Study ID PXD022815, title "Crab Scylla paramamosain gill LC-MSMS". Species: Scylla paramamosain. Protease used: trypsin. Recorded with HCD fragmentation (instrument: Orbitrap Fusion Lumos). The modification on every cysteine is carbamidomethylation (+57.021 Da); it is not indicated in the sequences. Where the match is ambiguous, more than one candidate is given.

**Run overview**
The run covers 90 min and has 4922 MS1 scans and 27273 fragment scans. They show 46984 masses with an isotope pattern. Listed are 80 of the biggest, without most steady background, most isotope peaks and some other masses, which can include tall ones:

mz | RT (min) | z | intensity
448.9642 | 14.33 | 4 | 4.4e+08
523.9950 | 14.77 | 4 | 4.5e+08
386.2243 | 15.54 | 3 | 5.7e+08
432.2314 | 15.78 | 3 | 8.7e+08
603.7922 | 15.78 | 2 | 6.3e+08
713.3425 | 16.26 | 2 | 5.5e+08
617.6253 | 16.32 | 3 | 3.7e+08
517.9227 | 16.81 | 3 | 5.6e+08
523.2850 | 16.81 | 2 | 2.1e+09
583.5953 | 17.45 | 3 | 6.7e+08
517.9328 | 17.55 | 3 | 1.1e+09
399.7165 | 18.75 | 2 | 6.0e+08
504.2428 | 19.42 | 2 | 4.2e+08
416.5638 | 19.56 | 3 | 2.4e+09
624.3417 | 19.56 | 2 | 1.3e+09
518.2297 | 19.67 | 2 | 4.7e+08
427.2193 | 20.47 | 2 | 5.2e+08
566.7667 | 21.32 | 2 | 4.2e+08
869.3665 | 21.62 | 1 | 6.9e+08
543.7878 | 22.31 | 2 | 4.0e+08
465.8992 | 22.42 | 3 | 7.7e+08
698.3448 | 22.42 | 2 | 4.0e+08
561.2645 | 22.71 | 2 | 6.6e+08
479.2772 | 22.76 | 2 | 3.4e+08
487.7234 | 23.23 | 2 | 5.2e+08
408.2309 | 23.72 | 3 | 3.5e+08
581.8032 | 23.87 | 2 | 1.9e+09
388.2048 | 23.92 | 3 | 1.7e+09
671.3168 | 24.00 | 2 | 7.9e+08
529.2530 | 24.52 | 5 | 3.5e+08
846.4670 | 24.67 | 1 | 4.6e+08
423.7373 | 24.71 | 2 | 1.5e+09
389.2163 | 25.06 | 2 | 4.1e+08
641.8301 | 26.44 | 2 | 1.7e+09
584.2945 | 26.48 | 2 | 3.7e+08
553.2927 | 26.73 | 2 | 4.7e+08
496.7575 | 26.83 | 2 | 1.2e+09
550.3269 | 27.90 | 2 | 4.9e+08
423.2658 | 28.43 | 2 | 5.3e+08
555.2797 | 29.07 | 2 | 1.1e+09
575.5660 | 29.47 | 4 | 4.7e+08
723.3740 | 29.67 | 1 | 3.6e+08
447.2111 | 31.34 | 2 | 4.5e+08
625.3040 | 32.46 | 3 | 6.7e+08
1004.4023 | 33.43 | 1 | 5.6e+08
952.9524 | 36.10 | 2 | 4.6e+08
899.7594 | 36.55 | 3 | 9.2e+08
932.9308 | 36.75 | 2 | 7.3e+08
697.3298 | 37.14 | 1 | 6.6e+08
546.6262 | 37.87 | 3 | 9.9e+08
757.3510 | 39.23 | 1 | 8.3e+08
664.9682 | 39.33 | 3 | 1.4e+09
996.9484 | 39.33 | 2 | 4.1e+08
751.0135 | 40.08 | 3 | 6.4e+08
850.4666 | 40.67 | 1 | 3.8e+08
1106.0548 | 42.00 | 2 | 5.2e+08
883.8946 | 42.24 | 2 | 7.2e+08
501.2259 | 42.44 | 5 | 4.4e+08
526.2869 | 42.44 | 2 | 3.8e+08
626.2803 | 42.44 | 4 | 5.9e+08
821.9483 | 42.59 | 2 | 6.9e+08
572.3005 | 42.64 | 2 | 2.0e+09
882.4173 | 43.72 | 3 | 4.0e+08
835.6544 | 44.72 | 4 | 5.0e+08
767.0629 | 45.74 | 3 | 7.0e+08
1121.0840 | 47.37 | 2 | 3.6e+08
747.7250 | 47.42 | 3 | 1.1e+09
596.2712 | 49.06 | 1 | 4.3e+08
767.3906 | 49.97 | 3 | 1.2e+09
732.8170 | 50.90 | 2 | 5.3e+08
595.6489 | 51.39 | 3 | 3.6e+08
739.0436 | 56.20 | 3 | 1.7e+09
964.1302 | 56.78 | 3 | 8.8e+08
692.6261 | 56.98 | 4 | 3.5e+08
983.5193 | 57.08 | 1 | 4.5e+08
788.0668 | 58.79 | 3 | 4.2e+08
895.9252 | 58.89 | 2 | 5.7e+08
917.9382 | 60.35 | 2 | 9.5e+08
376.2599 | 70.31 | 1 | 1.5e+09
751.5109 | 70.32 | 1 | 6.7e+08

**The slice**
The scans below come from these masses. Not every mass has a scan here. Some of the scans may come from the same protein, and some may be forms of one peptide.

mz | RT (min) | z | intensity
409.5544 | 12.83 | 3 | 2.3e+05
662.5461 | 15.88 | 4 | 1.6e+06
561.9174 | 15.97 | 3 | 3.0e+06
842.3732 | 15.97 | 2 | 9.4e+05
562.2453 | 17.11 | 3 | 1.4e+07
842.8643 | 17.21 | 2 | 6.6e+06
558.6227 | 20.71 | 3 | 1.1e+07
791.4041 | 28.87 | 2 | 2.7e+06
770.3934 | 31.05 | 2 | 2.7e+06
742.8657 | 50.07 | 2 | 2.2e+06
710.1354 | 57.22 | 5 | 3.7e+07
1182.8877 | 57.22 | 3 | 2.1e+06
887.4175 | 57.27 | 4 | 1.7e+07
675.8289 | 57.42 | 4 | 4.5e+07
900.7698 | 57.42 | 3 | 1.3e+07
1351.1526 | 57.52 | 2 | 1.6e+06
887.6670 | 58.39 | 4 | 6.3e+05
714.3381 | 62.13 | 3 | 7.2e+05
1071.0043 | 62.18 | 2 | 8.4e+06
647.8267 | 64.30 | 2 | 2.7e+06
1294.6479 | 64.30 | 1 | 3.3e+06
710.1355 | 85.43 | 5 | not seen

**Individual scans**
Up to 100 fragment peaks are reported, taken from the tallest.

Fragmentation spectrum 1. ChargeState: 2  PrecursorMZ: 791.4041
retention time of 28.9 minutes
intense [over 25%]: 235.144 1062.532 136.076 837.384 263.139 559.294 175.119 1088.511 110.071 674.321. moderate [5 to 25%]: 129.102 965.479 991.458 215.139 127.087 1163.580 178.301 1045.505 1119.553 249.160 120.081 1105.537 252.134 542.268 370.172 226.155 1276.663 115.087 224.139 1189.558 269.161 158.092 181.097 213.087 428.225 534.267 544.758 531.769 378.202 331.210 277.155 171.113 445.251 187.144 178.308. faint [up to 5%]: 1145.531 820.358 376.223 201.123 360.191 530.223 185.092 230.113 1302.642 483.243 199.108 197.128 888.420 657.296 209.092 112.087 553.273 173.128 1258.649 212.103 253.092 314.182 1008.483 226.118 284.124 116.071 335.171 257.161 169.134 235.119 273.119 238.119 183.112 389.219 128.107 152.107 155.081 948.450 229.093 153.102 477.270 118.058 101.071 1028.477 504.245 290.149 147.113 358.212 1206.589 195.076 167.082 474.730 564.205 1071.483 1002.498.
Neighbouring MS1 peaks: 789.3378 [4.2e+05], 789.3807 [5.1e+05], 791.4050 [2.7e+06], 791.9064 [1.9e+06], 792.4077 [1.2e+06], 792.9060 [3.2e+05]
Fragment assignments:
m/z 175.12: y1
m/z 331.21: y3
m/z 445.25: y4
m/z 559.29: y5
m/z 674.32: y6
m/z 837.38: y7
m/z 1008.48: y8
m/z 1105.54: y9
m/z 553.27: y9(2+)
m/z 1206.59: y10
m/z 263.14: b2
m/z 376.22: b3
m/z 477.27: b4
m/z 158.09: y1-17
m/z 257.16: y2-17
m/z 314.18: y3-17
m/z 428.23: y4-17
m/z 542.27: y5-17
m/z 657.30: y6-17
m/z 820.36: y7-17
m/z 991.46: y8-17
m/z 1088.51: y9-17
m/z 544.76: y9-17(2+)
m/z 1189.56: y10-17
m/z 1302.64: y11-17
m/z 358.21: b3-18
m/z 1119.55: b9-18
m/z 235.14: a2
m/z 171.11: internal TP-28
m/z 181.10: internal TP-18
m/z 187.14: internal LT-28
m/z 197.13: internal LT-18
m/z 199.11: internal TP
m/z 215.14: internal LT
m/z 229.09: internal NN
m/z 249.16: internal YL-28
m/z 269.16: internal PK(+43.01)
m/z 277.16: internal YL
m/z 335.17: internal K(+43.01)Y
m/z 360.19: internal YLT-18
m/z 378.20: internal YLT
m/z 112.09: imm(R-17)
m/z 136.08: imm(Y)
Ranked matches:
#1 VYLTPK(+43.01)YDNNGVR - 60%
From: Tyrosinase copper-binding domain-containing protein (O3P69_004988, A0AAW0UDF1), if the peptide is right

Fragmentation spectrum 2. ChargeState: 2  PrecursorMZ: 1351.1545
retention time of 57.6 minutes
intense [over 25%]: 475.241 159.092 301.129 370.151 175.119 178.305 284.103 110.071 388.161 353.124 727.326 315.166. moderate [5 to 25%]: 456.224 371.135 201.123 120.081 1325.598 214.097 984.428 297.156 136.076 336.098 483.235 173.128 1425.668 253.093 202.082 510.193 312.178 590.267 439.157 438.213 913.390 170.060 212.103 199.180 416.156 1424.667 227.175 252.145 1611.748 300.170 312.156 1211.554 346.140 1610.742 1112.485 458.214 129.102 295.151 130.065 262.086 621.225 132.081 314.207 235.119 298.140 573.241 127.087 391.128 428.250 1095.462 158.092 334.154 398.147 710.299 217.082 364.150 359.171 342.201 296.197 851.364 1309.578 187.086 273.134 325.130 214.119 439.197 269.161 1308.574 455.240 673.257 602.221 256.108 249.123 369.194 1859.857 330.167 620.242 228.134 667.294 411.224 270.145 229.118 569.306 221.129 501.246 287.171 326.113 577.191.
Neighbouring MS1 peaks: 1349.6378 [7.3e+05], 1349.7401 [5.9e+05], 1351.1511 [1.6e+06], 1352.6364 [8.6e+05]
Fragment assignments:
m/z 175.12: y1
m/z 312.18: y2
m/z 475.24: y3
m/z 590.27: y4
m/z 727.33: y5
m/z 913.39: y7
m/z 984.43: y8
m/z 1112.49: y9
m/z 1211.55: y10
m/z 1325.60: y11
m/z 1424.67: y12
m/z 1610.74: y13
m/z 301.13: b2
m/z 388.16: b3
m/z 501.25: b4
m/z 158.09: y1-17
m/z 295.15: y2-17
m/z 458.21: y3-17
m/z 573.24: y4-17
m/z 710.30: y5-17
m/z 1095.46: y9-17
m/z 1308.57: y11-17
m/z 284.10: b2-17
m/z 370.15: b3-18
m/z 371.14: b3-17
m/z 483.24: b4-18
m/z 273.13: a2
m/z 173.13: internal SI-28
m/z 199.18: internal IL-28
m/z 201.12: internal SI
m/z 202.08: internal NS
m/z 214.12: internal VN
m/z 217.08: internal DT
m/z 221.13: internal TF-28
m/z 227.18: internal IL
m/z 228.13: internal VQ
m/z 229.12: internal LD
m/z 249.12: internal TF
m/z 253.09: internal HD
m/z 296.20: internal SIL-18
m/z 297.16: internal NSI-18
m/z 312.16: internal LDT-18
m/z 314.21: internal SIL
m/z 315.17: internal NSI
m/z 330.17: internal LDT
m/z 334.15: internal FW
m/z 342.20: internal LLD
m/z 346.14: internal DTF-18
m/z 364.15: internal DTF
m/z 416.16: internal HDY
m/z 428.25: internal NSIL
m/z 439.16: internal GEHD
m/z 110.07: imm(H)
m/z 120.08: imm(F)
m/z 136.08: imm(Y)
m/z 159.09: imm(W)
m/z 1309.58: y11-17 M+1
m/z 1425.67: y12 M+1
m/z 1611.75: y13 M+1
Ranked matches:
#1 WNSILLDTFWVNVQAGEHDYHR isolated at M+1 - 99%
From: Tyrosinase copper-binding domain-containing protein (O3P69_004988, A0AAW0UDF1)

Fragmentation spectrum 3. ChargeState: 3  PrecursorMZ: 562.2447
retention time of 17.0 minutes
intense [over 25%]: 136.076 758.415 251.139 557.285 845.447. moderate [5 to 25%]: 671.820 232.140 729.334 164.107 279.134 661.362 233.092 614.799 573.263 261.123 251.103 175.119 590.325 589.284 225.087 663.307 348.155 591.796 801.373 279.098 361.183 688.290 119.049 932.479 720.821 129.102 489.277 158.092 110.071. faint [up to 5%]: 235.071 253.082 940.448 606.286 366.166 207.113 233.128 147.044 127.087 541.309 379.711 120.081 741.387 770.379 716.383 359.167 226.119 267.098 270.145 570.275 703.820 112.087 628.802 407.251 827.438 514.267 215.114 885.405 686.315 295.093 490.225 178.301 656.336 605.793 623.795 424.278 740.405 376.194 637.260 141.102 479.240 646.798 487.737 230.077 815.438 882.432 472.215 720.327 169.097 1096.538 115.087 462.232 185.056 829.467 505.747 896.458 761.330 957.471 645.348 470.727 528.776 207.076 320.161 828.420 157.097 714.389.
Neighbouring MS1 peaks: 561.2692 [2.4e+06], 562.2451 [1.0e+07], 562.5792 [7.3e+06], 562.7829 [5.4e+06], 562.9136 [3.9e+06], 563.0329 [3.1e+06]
Fragment assignments:
m/z 175.12: y1
m/z 232.14: y2
m/z 361.18: y3
m/z 490.23: y4
m/z 637.26: y5
m/z 589.28: y10(2+)
m/z 646.80: y11(2+)
m/z 703.82: y12(2+)
m/z 761.33: y13(2+)
m/z 279.10: b2
m/z 158.09: y1-17
m/z 215.11: y2-17
m/z 472.22: y4-18
m/z 573.26: y5-64
m/z 688.29: y6-64
m/z 801.37: y7-64
m/z 957.47: y8-64
m/z 557.29: y10-64(2+)
m/z 614.80: y11-64(2+)
m/z 671.82: y12-64(2+)
m/z 729.33: y13-64(2+)
m/z 251.10: a2
m/z 112.09: imm(R-17)
m/z 136.08: imm(Y)
Ranked matches:
#1 YDNN(+0.98)GVRLDM(+15.99)EEGR - 95%
From: Tyrosinase copper-binding domain-containing protein (O3P69_004988, A0AAW0UDF1)

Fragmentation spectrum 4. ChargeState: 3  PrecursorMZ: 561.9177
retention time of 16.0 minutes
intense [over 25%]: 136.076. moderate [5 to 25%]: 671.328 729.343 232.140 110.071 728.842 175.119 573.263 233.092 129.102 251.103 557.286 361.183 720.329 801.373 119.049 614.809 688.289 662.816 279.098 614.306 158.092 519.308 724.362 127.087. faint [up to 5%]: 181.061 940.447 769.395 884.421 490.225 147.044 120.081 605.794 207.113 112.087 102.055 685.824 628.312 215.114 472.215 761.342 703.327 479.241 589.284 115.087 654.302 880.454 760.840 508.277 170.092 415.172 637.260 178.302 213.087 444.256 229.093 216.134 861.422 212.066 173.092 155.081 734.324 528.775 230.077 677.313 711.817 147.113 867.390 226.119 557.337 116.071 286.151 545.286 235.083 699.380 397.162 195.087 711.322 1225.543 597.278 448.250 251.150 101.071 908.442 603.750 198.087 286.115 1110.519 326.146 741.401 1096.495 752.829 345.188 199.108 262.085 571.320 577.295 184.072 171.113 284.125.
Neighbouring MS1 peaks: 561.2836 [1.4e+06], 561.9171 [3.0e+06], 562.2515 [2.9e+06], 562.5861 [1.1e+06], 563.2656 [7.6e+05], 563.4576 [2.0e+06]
Compared with scan 3, the neutral mass is about 0.98 Da lighter. Recurring here: that scan's b2, y1, y2, y3, y4, y5 and y10(2+). Moved by the same mass, divided by the ion's charge: that scan's y12(2+) to 703.33, y13(2+) to 760.84.
Fragment assignments:
m/z 175.12: y1
m/z 232.14: y2
m/z 361.18: y3
m/z 490.23: y4
m/z 637.26: y5
m/z 589.28: y10(2+)
m/z 703.33: y12(2+)
m/z 760.84: y13(2+)
m/z 279.10: b2
m/z 158.09: y1-17
m/z 215.11: y2-17
m/z 472.22: y4-18
m/z 573.26: y5-64
m/z 688.29: y6-64
m/z 801.37: y7-64
m/z 557.29: y10-64(2+)
m/z 671.33: y12-64(2+)
m/z 728.84: y13-64(2+)
m/z 251.10: a2
m/z 286.12: internal NNG
m/z 102.06: imm(E)
m/z 112.09: imm(R-17)
m/z 136.08: imm(Y)
m/z 729.34: y13-64(2+) M+1
m/z 761.34: y13(2+) M+1
Ranked matches:
#1 YDNNGVRLDM(+15.99)EEGR - 99%
From: Tyrosinase copper-binding domain-containing protein (O3P69_004988, A0AAW0UDF1)

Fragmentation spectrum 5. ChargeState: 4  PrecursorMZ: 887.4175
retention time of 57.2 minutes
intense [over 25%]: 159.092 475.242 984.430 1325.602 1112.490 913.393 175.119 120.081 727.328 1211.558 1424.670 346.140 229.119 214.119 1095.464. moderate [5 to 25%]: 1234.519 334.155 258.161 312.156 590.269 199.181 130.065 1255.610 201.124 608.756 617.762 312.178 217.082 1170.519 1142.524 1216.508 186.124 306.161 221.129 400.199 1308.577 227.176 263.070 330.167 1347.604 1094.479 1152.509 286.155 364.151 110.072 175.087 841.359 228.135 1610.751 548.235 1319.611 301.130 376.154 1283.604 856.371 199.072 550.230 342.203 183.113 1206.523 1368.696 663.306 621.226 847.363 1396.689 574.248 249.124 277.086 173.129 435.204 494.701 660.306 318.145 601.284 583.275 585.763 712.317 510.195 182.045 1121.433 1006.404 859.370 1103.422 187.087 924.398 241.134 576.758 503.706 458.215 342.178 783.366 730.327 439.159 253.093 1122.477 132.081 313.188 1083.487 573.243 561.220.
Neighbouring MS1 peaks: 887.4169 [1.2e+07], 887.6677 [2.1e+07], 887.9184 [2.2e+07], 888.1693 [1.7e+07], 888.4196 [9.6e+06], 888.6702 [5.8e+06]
Fragment assignments:
m/z 175.12: y1
m/z 312.18: y2
m/z 475.24: y3
m/z 590.27: y4
m/z 727.33: y5
m/z 856.37: y6
m/z 913.39: y7
m/z 984.43: y8
m/z 1112.49: y9
m/z 1211.56: y10
m/z 1325.60: y11
m/z 663.31: y11(2+)
m/z 1424.67: y12
m/z 1610.75: y13
m/z 229.12: b2
m/z 376.15: b3
m/z 847.36: b7
m/z 574.25: b9(2+)
m/z 1234.52: b10
m/z 617.76: b10(2+)
m/z 1347.60: b11
m/z 458.22: y3-17
m/z 573.24: y4-17
m/z 1094.48: y9-18
m/z 1095.46: y9-17
m/z 548.24: y9-17(2+)
m/z 1308.58: y11-17
m/z 312.16: b3-64
m/z 783.37: b7-64
m/z 1083.49: b9-64
m/z 1170.52: b10-64
m/z 1216.51: b10-18
m/z 608.76: b10-18(2+)
m/z 1283.60: b11-64
m/z 1396.69: b12-64
m/z 201.12: a2
m/z 1206.52: a10
m/z 1319.61: a11
m/z 186.12: internal VN-28
m/z 199.07: internal DT-18
m/z 199.18: internal IL-28
m/z 214.12: internal VN
m/z 217.08: internal DT
m/z 221.13: internal TF-28
m/z 227.18: internal IL
m/z 228.14: internal VQ
m/z 249.12: internal TF
m/z 253.09: internal HD
m/z 258.16: internal WV-28
m/z 263.07: internal DM(+15.99)
m/z 277.09: internal M(+15.99)E
m/z 286.16: internal WV
m/z 301.13: internal WN
m/z 306.16: internal FW-28
m/z 313.19: internal VNV
m/z 330.17: internal LDT
m/z 334.16: internal FW
m/z 342.18: internal NVQ
m/z 342.20: internal LLD
m/z 346.14: internal DTF-18
m/z 364.15: internal DTF
m/z 400.20: internal WVN
m/z 435.20: internal TFW
m/z 439.16: internal GEHD
m/z 550.23: internal DTFW
m/z 110.07: imm(H)
m/z 120.08: imm(F)
m/z 159.09: imm(W)
Ranked matches:
#1 LDM(+15.99)EEGRWNSILLDTFWVNVQAGEHDYHR - 99%
From: Tyrosinase copper-binding domain-containing protein (O3P69_004988, A0AAW0UDF1)

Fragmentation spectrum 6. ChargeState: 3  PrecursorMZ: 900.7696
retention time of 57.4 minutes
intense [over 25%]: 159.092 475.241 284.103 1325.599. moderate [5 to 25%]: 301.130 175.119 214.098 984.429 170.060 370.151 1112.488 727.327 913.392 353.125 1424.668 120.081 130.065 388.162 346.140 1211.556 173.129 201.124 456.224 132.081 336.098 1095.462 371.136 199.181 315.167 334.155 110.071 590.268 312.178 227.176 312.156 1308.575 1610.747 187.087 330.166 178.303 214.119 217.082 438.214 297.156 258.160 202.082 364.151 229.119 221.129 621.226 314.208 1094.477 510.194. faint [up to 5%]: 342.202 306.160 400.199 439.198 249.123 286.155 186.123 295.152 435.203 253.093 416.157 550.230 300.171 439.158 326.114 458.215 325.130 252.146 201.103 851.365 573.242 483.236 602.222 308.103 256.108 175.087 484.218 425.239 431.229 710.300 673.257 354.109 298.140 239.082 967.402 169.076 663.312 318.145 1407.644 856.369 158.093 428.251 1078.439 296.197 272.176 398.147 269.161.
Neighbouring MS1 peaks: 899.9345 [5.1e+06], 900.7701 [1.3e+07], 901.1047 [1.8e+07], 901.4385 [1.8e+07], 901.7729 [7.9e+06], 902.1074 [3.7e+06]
Against scan 5, the neutral mass is about 846.35 Da lighter. The peaks in common include that scan's y6, y7, y8, y9, y10, y11, y12 and y13. Moved by the same mass: that scan's b10 to 388.16 (b3 here).
Fragment assignments:
m/z 175.12: y1
m/z 312.18: y2
m/z 475.24: y3
m/z 590.27: y4
m/z 727.33: y5
m/z 856.37: y6
m/z 913.39: y7
m/z 984.43: y8
m/z 1112.49: y9
m/z 1211.56: y10
m/z 1325.60: y11
m/z 1424.67: y12
m/z 1610.75: y13
m/z 301.13: b2
m/z 388.16: b3
m/z 158.09: y1-17
m/z 295.15: y2-17
m/z 458.22: y3-17
m/z 573.24: y4-17
m/z 710.30: y5-17
m/z 967.40: y8-17
m/z 1094.48: y9-18
m/z 1095.46: y9-17
m/z 1308.58: y11-17
m/z 1407.64: y12-17
m/z 284.10: b2-17
m/z 370.15: b3-18
m/z 371.14: b3-17
m/z 483.24: b4-18
m/z 484.22: b4-17
m/z 173.13: internal SI-28
m/z 186.12: internal VN-28
m/z 199.18: internal IL-28
m/z 201.12: internal SI
m/z 202.08: internal NS
m/z 214.12: internal VN
m/z 217.08: internal DT
m/z 221.13: internal TF-28
m/z 227.18: internal IL
m/z 229.12: internal LD
m/z 249.12: internal TF
m/z 253.09: internal HD
m/z 258.16: internal WV-28
m/z 286.16: internal WV
m/z 296.20: internal SIL-18
m/z 297.16: internal NSI-18
m/z 306.16: internal FW-28
m/z 312.16: internal LDT-18
m/z 314.21: internal SIL
m/z 315.17: internal NSI
m/z 330.17: internal LDT
m/z 334.16: internal FW
m/z 342.20: internal LLD
m/z 346.14: internal DTF-18
m/z 364.15: internal DTF
m/z 400.20: internal WVN
m/z 416.16: internal HDY
m/z 428.25: internal NSIL
m/z 435.20: internal TFW
m/z 439.16: internal GEHD
m/z 550.23: internal DTFW
m/z 110.07: imm(H)
m/z 120.08: imm(F)
m/z 159.09: imm(W)
Ranked matches:
#1 WNSILLDTFWVNVQAGEHDYHR - 99%
From: Tyrosinase copper-binding domain-containing protein (O3P69_004988, A0AAW0UDF1)

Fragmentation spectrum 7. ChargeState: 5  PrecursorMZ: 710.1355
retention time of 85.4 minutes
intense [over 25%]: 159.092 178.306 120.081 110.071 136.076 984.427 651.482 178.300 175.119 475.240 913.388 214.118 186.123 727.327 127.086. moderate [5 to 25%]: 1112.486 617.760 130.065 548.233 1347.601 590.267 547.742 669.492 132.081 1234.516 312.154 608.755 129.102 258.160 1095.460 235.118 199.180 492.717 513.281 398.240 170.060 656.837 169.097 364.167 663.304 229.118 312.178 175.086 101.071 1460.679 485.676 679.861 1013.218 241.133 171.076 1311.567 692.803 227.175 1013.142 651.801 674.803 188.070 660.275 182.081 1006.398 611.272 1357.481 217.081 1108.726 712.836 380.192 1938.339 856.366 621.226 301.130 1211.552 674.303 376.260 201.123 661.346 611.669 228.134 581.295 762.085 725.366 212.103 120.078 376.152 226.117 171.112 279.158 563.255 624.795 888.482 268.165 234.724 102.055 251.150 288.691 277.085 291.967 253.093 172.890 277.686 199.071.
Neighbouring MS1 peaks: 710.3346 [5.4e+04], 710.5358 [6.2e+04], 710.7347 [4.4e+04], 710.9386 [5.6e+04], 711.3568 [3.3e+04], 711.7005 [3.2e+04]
Same neutral mass as scan 5, in a different charge state, but 28 min later. Recurring here: that scan's y4, y5, y6, y7, y8, y9, y10 and y11(2+).
Fragment assignments:
m/z 175.12: y1
m/z 312.18: y2
m/z 475.24: y3
m/z 590.27: y4
m/z 727.33: y5
m/z 364.17: y5(2+)
m/z 856.37: y6
m/z 913.39: y7
m/z 984.43: y8
m/z 492.72: y8(2+)
m/z 1112.49: y9
m/z 1211.55: y10
m/z 663.30: y11(2+)
m/z 712.84: y12(2+)
m/z 229.12: b2
m/z 376.15: b3
m/z 1234.52: b10
m/z 617.76: b10(2+)
m/z 1347.60: b11
m/z 674.30: b11(2+)
m/z 1460.68: b12
m/z 1095.46: y9-17
m/z 547.74: y9-18(2+)
m/z 548.23: y9-17(2+)
m/z 312.15: b3-64
m/z 608.76: b10-18(2+)
m/z 201.12: a2
m/z 186.12: internal VN-28
m/z 199.07: internal DT-18
m/z 199.18: internal IL-28
m/z 214.12: internal VN
m/z 217.08: internal DT
m/z 227.18: internal IL
m/z 228.13: internal VQ
m/z 253.09: internal HD
m/z 277.09: internal M(+15.99)E
m/z 301.13: internal WN
m/z 101.07: imm(Q)
m/z 102.06: imm(E)
m/z 110.07: imm(H)
m/z 120.08: imm(F)
m/z 136.08: imm(Y)
m/z 159.09: imm(W)
m/z 674.80: b11(2+) M+1
Ranked matches:
#1 LDM(+15.99)EEGRWNSILLDTFWVNVQAGEHDYHR - 99%
From: Tyrosinase copper-binding domain-containing protein (O3P69_004988, A0AAW0UDF1)

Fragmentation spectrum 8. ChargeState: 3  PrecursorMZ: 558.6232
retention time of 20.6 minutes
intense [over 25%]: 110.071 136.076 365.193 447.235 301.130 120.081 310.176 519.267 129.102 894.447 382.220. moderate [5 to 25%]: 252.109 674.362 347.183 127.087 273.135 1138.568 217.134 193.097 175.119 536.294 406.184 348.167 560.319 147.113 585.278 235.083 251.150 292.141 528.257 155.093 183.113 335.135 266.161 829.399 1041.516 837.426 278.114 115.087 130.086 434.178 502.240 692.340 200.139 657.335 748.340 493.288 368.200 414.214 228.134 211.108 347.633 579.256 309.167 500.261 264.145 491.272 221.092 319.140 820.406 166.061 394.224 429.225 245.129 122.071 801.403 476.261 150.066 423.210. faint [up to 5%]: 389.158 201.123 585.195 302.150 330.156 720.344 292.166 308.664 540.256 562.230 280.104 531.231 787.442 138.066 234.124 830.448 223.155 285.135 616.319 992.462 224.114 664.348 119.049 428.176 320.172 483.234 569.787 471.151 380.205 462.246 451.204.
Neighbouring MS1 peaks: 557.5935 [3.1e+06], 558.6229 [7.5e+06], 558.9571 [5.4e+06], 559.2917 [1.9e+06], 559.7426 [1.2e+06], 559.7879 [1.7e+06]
Fragment assignments: none
Ranked matches: unassigned

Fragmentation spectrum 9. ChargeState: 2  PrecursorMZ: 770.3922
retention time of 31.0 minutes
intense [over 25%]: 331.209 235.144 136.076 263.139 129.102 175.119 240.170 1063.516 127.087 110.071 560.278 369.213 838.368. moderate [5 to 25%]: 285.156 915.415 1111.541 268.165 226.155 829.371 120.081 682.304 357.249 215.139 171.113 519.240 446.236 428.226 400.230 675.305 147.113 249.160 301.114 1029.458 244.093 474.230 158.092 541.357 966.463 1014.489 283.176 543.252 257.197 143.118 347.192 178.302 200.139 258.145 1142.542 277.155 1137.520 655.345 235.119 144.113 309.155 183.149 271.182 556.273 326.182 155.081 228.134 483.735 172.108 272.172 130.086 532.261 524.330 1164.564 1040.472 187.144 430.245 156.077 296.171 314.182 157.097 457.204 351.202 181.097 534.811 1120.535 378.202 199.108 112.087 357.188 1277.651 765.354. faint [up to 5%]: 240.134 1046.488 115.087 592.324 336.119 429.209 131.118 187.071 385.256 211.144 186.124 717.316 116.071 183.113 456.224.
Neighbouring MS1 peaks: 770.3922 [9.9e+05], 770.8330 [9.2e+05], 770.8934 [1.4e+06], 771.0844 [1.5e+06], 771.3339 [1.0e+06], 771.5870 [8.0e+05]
Fragment assignments:
m/z 175.12: y1
m/z 331.21: y3
m/z 446.24: y4
m/z 560.28: y5
m/z 675.31: y6
m/z 838.37: y7
m/z 966.46: y8
m/z 483.74: y8(2+)
m/z 1063.52: y9
m/z 532.26: y9(2+)
m/z 1164.56: y10
m/z 1277.65: y11
m/z 263.14: b2
m/z 158.09: y1-17
m/z 314.18: y3-17
m/z 428.23: y4-18
m/z 429.21: y4-17
m/z 543.25: y5-17
m/z 1046.49: y9-17
m/z 235.14: a2
m/z 378.20: internal YLT
m/z 112.09: imm(R-17)
m/z 136.08: imm(Y)
Ranked matches:
#1 VYLTPKYDNN(+0.98)GVR - 99%
From: Tyrosinase copper-binding domain-containing protein (O3P69_004988, A0AAW0UDF1)

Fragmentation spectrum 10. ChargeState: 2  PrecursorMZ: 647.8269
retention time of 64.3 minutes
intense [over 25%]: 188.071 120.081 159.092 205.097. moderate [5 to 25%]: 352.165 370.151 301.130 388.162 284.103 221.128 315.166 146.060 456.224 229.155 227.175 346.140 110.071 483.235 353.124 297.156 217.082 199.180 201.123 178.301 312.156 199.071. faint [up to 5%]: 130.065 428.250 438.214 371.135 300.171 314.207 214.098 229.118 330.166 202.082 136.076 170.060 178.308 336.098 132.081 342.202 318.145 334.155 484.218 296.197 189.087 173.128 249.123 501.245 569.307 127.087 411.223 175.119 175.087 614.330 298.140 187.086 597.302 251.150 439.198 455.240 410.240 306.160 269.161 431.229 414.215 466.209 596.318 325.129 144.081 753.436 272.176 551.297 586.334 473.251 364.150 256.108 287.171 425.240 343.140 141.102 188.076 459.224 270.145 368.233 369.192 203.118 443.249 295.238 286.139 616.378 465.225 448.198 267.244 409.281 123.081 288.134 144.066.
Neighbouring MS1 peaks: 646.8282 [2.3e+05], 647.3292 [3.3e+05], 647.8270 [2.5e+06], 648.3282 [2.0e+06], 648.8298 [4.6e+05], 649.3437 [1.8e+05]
Against scan 6, the neutral mass is about 1405.65 Da lighter. Shared peaks include that scan's b2 and b3. Shifted by that mass: that scan's y13 to 205.10 (y1 here).
Fragment assignments:
m/z 205.10: y1
m/z 352.17: y2
m/z 301.13: b2
m/z 388.16: b3
m/z 501.25: b4
m/z 614.33: b5
m/z 187.09: y1-18
m/z 334.16: y2-18
m/z 284.10: b2-17
m/z 370.15: b3-18
m/z 371.14: b3-17
m/z 483.24: b4-18
m/z 484.22: b4-17
m/z 596.32: b5-18
m/z 597.30: b5-17
m/z 473.25: a4
m/z 586.33: a5
m/z 296.20: internal SIL-18
m/z 297.16: internal NSI-18
m/z 312.16: internal LDT-18
m/z 314.21: internal SIL
m/z 315.17: internal NSI
m/z 330.17: internal LDT
m/z 342.20: internal LLD
m/z 346.14: internal DTF-18
m/z 364.15: internal DTF
m/z 428.25: internal NSIL
m/z 443.25: internal LLDT
m/z 120.08: imm(F)
m/z 159.09: imm(W)
Ranked matches:
#1 WNSILLDTFW - 99%
From: Tyrosinase copper-binding domain-containing protein (O3P69_004988, A0AAW0UDF1)

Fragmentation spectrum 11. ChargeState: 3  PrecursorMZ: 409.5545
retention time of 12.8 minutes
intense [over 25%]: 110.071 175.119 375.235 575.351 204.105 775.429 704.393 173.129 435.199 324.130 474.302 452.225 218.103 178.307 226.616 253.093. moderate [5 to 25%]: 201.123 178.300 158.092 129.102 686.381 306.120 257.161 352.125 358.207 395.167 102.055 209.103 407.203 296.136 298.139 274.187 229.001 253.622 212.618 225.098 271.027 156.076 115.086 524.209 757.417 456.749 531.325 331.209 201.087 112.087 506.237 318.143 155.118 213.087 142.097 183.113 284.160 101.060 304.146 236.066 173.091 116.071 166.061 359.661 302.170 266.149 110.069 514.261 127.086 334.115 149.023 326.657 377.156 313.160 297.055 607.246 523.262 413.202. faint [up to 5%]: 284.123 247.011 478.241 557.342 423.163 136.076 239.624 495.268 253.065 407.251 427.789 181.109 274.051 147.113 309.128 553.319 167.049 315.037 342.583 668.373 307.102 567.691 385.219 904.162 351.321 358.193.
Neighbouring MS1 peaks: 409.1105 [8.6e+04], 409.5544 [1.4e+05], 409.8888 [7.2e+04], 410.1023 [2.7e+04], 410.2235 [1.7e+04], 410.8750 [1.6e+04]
Fragment assignments:
m/z 175.12: y1
m/z 274.19: y2
m/z 375.24: y3
m/z 474.30: y4
m/z 575.35: y5
m/z 704.39: y6
m/z 775.43: y7
m/z 456.75: y8(2+)
m/z 514.26: y9(2+)
m/z 452.23: b4
m/z 226.62: b4(2+)
m/z 523.26: b5
m/z 326.66: b6(2+)
m/z 158.09: y1-17
m/z 257.16: y2-17
m/z 358.21: y3-17
m/z 557.34: y5-18
m/z 686.38: y6-18
m/z 757.42: y7-18
m/z 183.11: b2-17
m/z 298.14: b3-17
m/z 435.20: b4-17
m/z 218.10: b4-17(2+)
m/z 506.24: b5-17
m/z 253.62: b5-17(2+)
m/z 318.14: b6-17(2+)
m/z 495.27: a5
m/z 173.09: internal AE-28
m/z 173.13: internal TV-28
m/z 181.11: internal HA-28
m/z 201.09: internal AE
m/z 201.12: internal TV
m/z 209.10: internal HA
m/z 225.10: internal DH-28
m/z 253.09: internal DH
m/z 284.16: internal TVT-18
m/z 302.17: internal TVT
m/z 324.13: internal ADH
m/z 395.17: internal ADHA
m/z 102.06: imm(E)
m/z 110.07: imm(H)
m/z 112.09: imm(R-17)
Ranked matches:
#1 KADHAETVTVR - 99%
From: Tyrosinase copper-binding domain-containing protein (O3P69_004988, A0AAW0UDF1)

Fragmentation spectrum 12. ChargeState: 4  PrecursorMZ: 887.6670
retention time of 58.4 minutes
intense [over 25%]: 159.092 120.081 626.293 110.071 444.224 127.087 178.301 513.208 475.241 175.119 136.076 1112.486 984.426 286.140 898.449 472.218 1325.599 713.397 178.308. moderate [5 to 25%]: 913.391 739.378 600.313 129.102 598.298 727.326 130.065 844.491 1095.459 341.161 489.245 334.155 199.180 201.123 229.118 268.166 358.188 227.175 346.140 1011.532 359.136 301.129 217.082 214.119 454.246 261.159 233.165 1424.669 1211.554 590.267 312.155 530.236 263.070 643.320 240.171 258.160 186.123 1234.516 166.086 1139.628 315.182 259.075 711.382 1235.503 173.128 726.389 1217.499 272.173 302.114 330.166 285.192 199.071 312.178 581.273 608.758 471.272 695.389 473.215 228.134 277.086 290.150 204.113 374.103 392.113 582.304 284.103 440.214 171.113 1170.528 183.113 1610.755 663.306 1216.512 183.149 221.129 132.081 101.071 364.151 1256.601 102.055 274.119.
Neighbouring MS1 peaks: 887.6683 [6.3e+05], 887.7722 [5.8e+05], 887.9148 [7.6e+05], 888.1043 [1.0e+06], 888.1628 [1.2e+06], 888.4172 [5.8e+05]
Fragment assignments:
m/z 175.12: y1
m/z 312.18: y2
m/z 475.24: y3
m/z 590.27: y4
m/z 727.33: y5
m/z 913.39: y7
m/z 984.43: y8
m/z 1112.49: y9
m/z 1211.55: y10
m/z 1325.60: y11
m/z 663.31: y11(2+)
m/z 1424.67: y12
m/z 1610.76: y13
m/z 229.12: b2
m/z 1234.52: b10
m/z 1095.46: y9-17
m/z 312.16: b3-64
m/z 1216.51: b10-18
m/z 1217.50: b10-17
m/z 608.76: b10-18(2+)
m/z 201.12: a2
m/z 330.17: internal LDT
m/z 346.14: internal DTF-18
m/z 364.15: internal DTF
m/z 374.10: internal DM(+15.99)E-18
m/z 392.11: internal DM(+15.99)E
m/z 472.22: internal EEGR
m/z 101.07: imm(Q)
m/z 102.06: imm(E)
m/z 110.07: imm(H)
m/z 120.08: imm(F)
m/z 136.08: imm(Y)
m/z 159.09: imm(W)
Ranked matches:
#1 LDM(+15.99)EEGRWNSILLDTFWVNVQAGEHDYHR isolated at M+1 - 98%
From: Tyrosinase copper-binding domain-containing protein (O3P69_004988, A0AAW0UDF1)

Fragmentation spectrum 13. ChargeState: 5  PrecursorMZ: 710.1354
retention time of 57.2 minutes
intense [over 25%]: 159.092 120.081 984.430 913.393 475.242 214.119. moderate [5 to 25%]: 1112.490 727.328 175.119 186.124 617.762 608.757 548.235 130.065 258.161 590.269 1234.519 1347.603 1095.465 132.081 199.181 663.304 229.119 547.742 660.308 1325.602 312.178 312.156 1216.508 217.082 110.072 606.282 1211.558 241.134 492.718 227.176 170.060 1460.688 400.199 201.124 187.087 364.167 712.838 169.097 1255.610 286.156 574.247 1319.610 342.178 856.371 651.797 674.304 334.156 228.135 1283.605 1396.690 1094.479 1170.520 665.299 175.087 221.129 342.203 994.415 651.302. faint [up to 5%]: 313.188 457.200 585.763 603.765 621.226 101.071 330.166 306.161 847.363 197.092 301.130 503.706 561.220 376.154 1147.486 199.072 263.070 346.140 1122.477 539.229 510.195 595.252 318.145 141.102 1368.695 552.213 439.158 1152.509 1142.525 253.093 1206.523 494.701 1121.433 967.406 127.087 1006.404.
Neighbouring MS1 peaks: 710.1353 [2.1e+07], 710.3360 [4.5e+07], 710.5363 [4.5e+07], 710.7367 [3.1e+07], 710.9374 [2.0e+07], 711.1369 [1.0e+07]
Same neutral mass as scan 5, in a different charge state and at about the same time. The peaks in common include scan 5's y5, y6, y7, y8, y9, y10, y11 and y11(2+).
Fragment assignments:
m/z 175.12: y1
m/z 312.18: y2
m/z 475.24: y3
m/z 590.27: y4
m/z 727.33: y5
m/z 364.17: y5(2+)
m/z 856.37: y6
m/z 913.39: y7
m/z 457.20: y7(2+)
m/z 984.43: y8
m/z 492.72: y8(2+)
m/z 1112.49: y9
m/z 1211.56: y10
m/z 606.28: y10(2+)
m/z 1325.60: y11
m/z 663.30: y11(2+)
m/z 712.84: y12(2+)
m/z 229.12: b2
m/z 376.15: b3
m/z 847.36: b7
m/z 1147.49: b9
m/z 574.25: b9(2+)
m/z 1234.52: b10
m/z 617.76: b10(2+)
m/z 1347.60: b11
m/z 674.30: b11(2+)
m/z 1460.69: b12
m/z 967.41: y8-17
m/z 1094.48: y9-18
m/z 1095.47: y9-17
m/z 547.74: y9-18(2+)
m/z 548.24: y9-17(2+)
m/z 312.16: b3-64
m/z 1170.52: b10-64
m/z 1216.51: b10-18
m/z 608.76: b10-18(2+)
m/z 1283.61: b11-64
m/z 665.30: b11-18(2+)
m/z 1396.69: b12-64
m/z 201.12: a2
m/z 1206.52: a10
m/z 1319.61: a11
m/z 186.12: internal VN-28
m/z 199.07: internal DT-18
m/z 199.18: internal IL-28
m/z 214.12: internal VN
m/z 217.08: internal DT
m/z 227.18: internal IL
m/z 228.14: internal VQ
m/z 253.09: internal HD
m/z 258.16: internal WV-28
m/z 263.07: internal DM(+15.99)
m/z 286.16: internal WV
m/z 301.13: internal WN
m/z 306.16: internal FW-28
m/z 313.19: internal VNV
m/z 330.17: internal LDT
m/z 334.16: internal FW
m/z 342.18: internal NVQ
m/z 342.20: internal LLD
m/z 400.20: internal WVN
m/z 439.16: internal GEHD
m/z 101.07: imm(Q)
m/z 110.07: imm(H)
m/z 120.08: imm(F)
m/z 159.09: imm(W)
Ranked matches:
#1 LDM(+15.99)EEGRWNSILLDTFWVNVQAGEHDYHR - 99%
From: Tyrosinase copper-binding domain-containing protein (O3P69_004988, A0AAW0UDF1)

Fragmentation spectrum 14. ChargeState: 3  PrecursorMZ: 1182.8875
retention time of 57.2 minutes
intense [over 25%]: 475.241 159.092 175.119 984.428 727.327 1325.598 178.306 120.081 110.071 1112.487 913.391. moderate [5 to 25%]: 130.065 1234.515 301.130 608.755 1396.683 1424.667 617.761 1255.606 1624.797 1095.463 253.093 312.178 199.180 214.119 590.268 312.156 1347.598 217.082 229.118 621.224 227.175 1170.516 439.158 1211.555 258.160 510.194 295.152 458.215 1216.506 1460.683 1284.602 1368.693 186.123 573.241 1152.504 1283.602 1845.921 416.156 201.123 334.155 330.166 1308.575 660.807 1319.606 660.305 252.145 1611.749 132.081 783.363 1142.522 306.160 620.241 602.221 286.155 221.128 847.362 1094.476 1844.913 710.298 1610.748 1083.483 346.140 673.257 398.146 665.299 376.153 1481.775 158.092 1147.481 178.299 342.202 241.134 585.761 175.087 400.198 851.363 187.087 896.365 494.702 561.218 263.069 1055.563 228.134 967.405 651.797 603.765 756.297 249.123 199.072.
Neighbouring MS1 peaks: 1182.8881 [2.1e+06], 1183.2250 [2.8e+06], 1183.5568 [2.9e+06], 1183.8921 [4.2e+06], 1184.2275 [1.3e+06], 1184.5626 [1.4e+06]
The same neutral mass as scan 13, in a different charge state and at about the same time. Shared peaks include scan 13's y3, y4, y5, y7, y8, y9, y10 and y11.
Fragment assignments:
m/z 175.12: y1
m/z 312.18: y2
m/z 475.24: y3
m/z 590.27: y4
m/z 727.33: y5
m/z 913.39: y7
m/z 984.43: y8
m/z 1112.49: y9
m/z 1211.56: y10
m/z 1325.60: y11
m/z 1424.67: y12
m/z 1610.75: y13
m/z 229.12: b2
m/z 376.15: b3
m/z 847.36: b7
m/z 1147.48: b9
m/z 1234.52: b10
m/z 617.76: b10(2+)
m/z 1347.60: b11
m/z 1460.68: b12
m/z 158.09: y1-17
m/z 295.15: y2-17
m/z 458.22: y3-17
m/z 573.24: y4-17
m/z 710.30: y5-17
m/z 896.37: y7-17
m/z 967.41: y8-17
m/z 1094.48: y9-18
m/z 1095.46: y9-17
m/z 1308.58: y11-17
m/z 312.16: b3-64
m/z 783.36: b7-64
m/z 1083.48: b9-64
m/z 1170.52: b10-64
m/z 1216.51: b10-18
m/z 608.76: b10-18(2+)
m/z 1283.60: b11-64
m/z 665.30: b11-18(2+)
m/z 1396.68: b12-64
m/z 1624.80: b14-64
m/z 201.12: a2
m/z 1319.61: a11
m/z 186.12: internal VN-28
m/z 199.07: internal DT-18
m/z 199.18: internal IL-28
m/z 214.12: internal VN
m/z 217.08: internal DT
m/z 221.13: internal TF-28
m/z 227.18: internal IL
m/z 228.13: internal VQ
m/z 249.12: internal TF
m/z 253.09: internal HD
m/z 258.16: internal WV-28
m/z 263.07: internal DM(+15.99)
m/z 286.16: internal WV
m/z 301.13: internal WN
m/z 306.16: internal FW-28
m/z 330.17: internal LDT
m/z 334.16: internal FW
m/z 342.20: internal LLD
m/z 400.20: internal WVN
m/z 416.16: internal HDY
m/z 439.16: internal GEHD
m/z 110.07: imm(H)
m/z 120.08: imm(F)
m/z 159.09: imm(W)
m/z 1284.60: b11-64 M+1
m/z 1611.75: y13 M+1
Ranked matches:
#1 LDM(+15.99)EEGRWNSILLDTFWVNVQAGEHDYHR - 99%
From: Tyrosinase copper-binding domain-containing protein (O3P69_004988, A0AAW0UDF1)

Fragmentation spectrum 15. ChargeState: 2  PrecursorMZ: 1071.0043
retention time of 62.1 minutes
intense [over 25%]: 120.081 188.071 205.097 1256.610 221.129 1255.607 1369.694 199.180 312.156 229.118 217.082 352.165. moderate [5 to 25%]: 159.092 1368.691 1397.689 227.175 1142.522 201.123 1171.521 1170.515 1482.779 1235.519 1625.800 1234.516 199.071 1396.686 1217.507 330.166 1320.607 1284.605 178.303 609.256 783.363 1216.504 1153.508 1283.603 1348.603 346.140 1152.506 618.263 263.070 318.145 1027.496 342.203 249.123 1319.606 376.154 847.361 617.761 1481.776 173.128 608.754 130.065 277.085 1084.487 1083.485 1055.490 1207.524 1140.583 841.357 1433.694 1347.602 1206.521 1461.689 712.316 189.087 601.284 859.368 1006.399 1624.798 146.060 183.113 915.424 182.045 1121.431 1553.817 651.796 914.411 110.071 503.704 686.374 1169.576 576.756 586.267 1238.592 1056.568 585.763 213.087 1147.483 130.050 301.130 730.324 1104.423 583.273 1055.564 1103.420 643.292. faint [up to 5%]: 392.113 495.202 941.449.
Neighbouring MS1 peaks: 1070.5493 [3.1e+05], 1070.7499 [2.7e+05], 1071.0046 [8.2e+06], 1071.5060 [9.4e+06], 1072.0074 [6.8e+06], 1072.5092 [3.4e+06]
Against scan 13, this peptide measures about 1405.65 Da lighter. The peaks in common include that scan's b2, b3, b7, b9, b10, b10(2+) and b11.
Fragment assignments:
m/z 205.10: y1
m/z 352.17: y2
m/z 229.12: b2
m/z 376.15: b3
m/z 847.36: b7
m/z 1147.48: b9
m/z 1234.52: b10
m/z 617.76: b10(2+)
m/z 1347.60: b11
m/z 312.16: b3-64
m/z 783.36: b7-64
m/z 1083.49: b9-64
m/z 1170.52: b10-64
m/z 1216.50: b10-18
m/z 608.75: b10-18(2+)
m/z 1283.60: b11-64
m/z 1396.69: b12-64
m/z 1624.80: b14-64
m/z 201.12: a2
m/z 1206.52: a10
m/z 1319.61: a11
m/z 330.17: internal LDT
m/z 342.20: internal LLD
m/z 392.11: internal DM(+15.99)E
m/z 120.08: imm(F)
m/z 159.09: imm(W)
m/z 618.26: b10(2+) M+1
m/z 1084.49: b9-64 M+1
m/z 1171.52: b10-64 M+1
m/z 1207.52: a10 M+1
m/z 1217.51: b10-18 M+1
m/z 1235.52: b10 M+1
m/z 1284.61: b11-64 M+1
m/z 1320.61: a11 M+1
m/z 1397.69: b12-64 M+1
Ranked matches:
#1 LDM(+15.99)EEGRWNSILLDTFW - 99%
From: Tyrosinase copper-binding domain-containing protein (O3P69_004988, A0AAW0UDF1)

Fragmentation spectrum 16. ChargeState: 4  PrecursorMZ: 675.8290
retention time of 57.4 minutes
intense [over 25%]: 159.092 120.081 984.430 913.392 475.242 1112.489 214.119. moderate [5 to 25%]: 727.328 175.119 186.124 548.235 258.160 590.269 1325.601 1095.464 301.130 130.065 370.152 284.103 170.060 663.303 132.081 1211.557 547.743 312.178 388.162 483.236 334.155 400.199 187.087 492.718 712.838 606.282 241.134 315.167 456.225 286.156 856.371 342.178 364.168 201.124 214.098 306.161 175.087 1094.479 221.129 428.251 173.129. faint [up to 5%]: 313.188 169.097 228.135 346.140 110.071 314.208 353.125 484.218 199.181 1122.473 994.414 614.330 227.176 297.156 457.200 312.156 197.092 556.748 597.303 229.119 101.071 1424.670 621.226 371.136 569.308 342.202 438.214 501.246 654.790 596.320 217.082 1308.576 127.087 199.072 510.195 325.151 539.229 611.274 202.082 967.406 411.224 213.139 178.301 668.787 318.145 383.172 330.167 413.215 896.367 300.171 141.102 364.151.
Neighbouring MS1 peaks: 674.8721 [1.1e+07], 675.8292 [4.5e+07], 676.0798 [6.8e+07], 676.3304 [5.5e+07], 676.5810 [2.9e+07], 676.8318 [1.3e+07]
The same neutral mass as scan 6, at another charge and at about the same time. Shared peaks include scan 6's y5, y6, y7, y8, y9, y10, y11 and y12.
Fragment assignments:
m/z 175.12: y1
m/z 312.18: y2
m/z 475.24: y3
m/z 590.27: y4
m/z 727.33: y5
m/z 364.17: y5(2+)
m/z 856.37: y6
m/z 913.39: y7
m/z 457.20: y7(2+)
m/z 984.43: y8
m/z 492.72: y8(2+)
m/z 1112.49: y9
m/z 556.75: y9(2+)
m/z 1211.56: y10
m/z 606.28: y10(2+)
m/z 1325.60: y11
m/z 663.30: y11(2+)
m/z 1424.67: y12
m/z 712.84: y12(2+)
m/z 301.13: b2
m/z 388.16: b3
m/z 501.25: b4
m/z 614.33: b5
m/z 896.37: y7-17
m/z 967.41: y8-17
m/z 1094.48: y9-18
m/z 1095.46: y9-17
m/z 547.74: y9-18(2+)
m/z 548.24: y9-17(2+)
m/z 1308.58: y11-17
m/z 654.79: y11-17(2+)
m/z 284.10: b2-17
m/z 370.15: b3-18
m/z 371.14: b3-17
m/z 483.24: b4-18
m/z 484.22: b4-17
m/z 596.32: b5-18
m/z 597.30: b5-17
m/z 173.13: internal SI-28
m/z 186.12: internal VN-28
m/z 199.07: internal DT-18
m/z 199.18: internal IL-28
m/z 201.12: internal SI
m/z 202.08: internal NS
m/z 214.12: internal VN
m/z 217.08: internal DT
m/z 227.18: internal IL
m/z 228.14: internal VQ
m/z 229.12: internal LD
m/z 258.16: internal WV-28
m/z 286.16: internal WV
m/z 297.16: internal NSI-18
m/z 306.16: internal FW-28
m/z 312.16: internal LDT-18
m/z 313.19: internal VNV
m/z 314.21: internal SIL
m/z 315.17: internal NSI
m/z 330.17: internal LDT
m/z 334.16: internal FW
m/z 342.18: internal NVQ
m/z 342.20: internal LLD
m/z 346.14: internal DTF-18
m/z 364.15: internal DTF
m/z 400.20: internal WVN
m/z 413.22: internal NVQA
m/z 428.25: internal NSIL
m/z 101.07: imm(Q)
m/z 110.07: imm(H)
m/z 120.08: imm(F)
m/z 159.09: imm(W)
Ranked matches:
#1 WNSILLDTFWVNVQAGEHDYHR - 99%
From: Tyrosinase copper-binding domain-containing protein (O3P69_004988, A0AAW0UDF1)

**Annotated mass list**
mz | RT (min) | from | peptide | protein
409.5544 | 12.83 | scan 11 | KADHAETVTVR | Tyrosinase copper-binding domain-containing protein (A0AAW0UDF1)
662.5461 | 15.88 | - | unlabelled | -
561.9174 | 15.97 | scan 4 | YDNNGVRLDM(+15.99)EEGR | Tyrosinase copper-binding domain-containing protein (A0AAW0UDF1)
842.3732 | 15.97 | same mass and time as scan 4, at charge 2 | YDNNGVRLDM(+15.99)EEGR | Tyrosinase copper-binding domain-containing protein (A0AAW0UDF1)
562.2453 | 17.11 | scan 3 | YDNN(+0.98)GVRLDM(+15.99)EEGR | Tyrosinase copper-binding domain-containing protein (A0AAW0UDF1)
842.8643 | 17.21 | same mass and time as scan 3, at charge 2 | YDNN(+0.98)GVRLDM(+15.99)EEGR | Tyrosinase copper-binding domain-containing protein (A0AAW0UDF1)
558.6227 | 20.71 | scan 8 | unlabelled | -
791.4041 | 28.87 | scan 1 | VYLTPK(+43.01)YDNNGVR (uncertain) | Tyrosinase copper-binding domain-containing protein (A0AAW0UDF1), if the peptide is right
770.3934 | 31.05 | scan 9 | VYLTPKYDNN(+0.98)GVR | Tyrosinase copper-binding domain-containing protein (A0AAW0UDF1)
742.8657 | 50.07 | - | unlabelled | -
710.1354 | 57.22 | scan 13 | LDM(+15.99)EEGRWNSILLDTFWVNVQAGEHDYHR | Tyrosinase copper-binding domain-containing protein (A0AAW0UDF1)
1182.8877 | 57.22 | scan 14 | LDM(+15.99)EEGRWNSILLDTFWVNVQAGEHDYHR | Tyrosinase copper-binding domain-containing protein (A0AAW0UDF1)
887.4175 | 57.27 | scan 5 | LDM(+15.99)EEGRWNSILLDTFWVNVQAGEHDYHR | Tyrosinase copper-binding domain-containing protein (A0AAW0UDF1)
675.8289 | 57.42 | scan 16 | WNSILLDTFWVNVQAGEHDYHR | Tyrosinase copper-binding domain-containing protein (A0AAW0UDF1)
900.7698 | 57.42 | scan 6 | WNSILLDTFWVNVQAGEHDYHR | Tyrosinase copper-binding domain-containing protein (A0AAW0UDF1)
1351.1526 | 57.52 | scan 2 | WNSILLDTFWVNVQAGEHDYHR isolated at M+1 | Tyrosinase copper-binding domain-containing protein (A0AAW0UDF1)
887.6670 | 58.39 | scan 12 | LDM(+15.99)EEGRWNSILLDTFWVNVQAGEHDYHR isolated at M+1 | Tyrosinase copper-binding domain-containing protein (A0AAW0UDF1)
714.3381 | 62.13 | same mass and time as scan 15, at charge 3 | LDM(+15.99)EEGRWNSILLDTFW | Tyrosinase copper-binding domain-containing protein (A0AAW0UDF1)
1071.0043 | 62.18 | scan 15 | LDM(+15.99)EEGRWNSILLDTFW | Tyrosinase copper-binding domain-containing protein (A0AAW0UDF1)
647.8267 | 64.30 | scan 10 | WNSILLDTFW | Tyrosinase copper-binding domain-containing protein (A0AAW0UDF1)
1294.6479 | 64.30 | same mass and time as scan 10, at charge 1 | WNSILLDTFW | Tyrosinase copper-binding domain-containing protein (A0AAW0UDF1)
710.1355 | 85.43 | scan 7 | LDM(+15.99)EEGRWNSILLDTFWVNVQAGEHDYHR | Tyrosinase copper-binding domain-containing protein (A0AAW0UDF1)

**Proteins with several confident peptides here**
- Scans 2, 3, 4, 5, 6, 7, 9, 10, 11, 12, 13, 14, 15 and 16: 7 peptides of Tyrosinase copper-binding domain-containing protein (O3P69_004988, A0AAW0UDF1). These scans cover residues 479-531 of its 834 residues. Scan 1 may belong here too.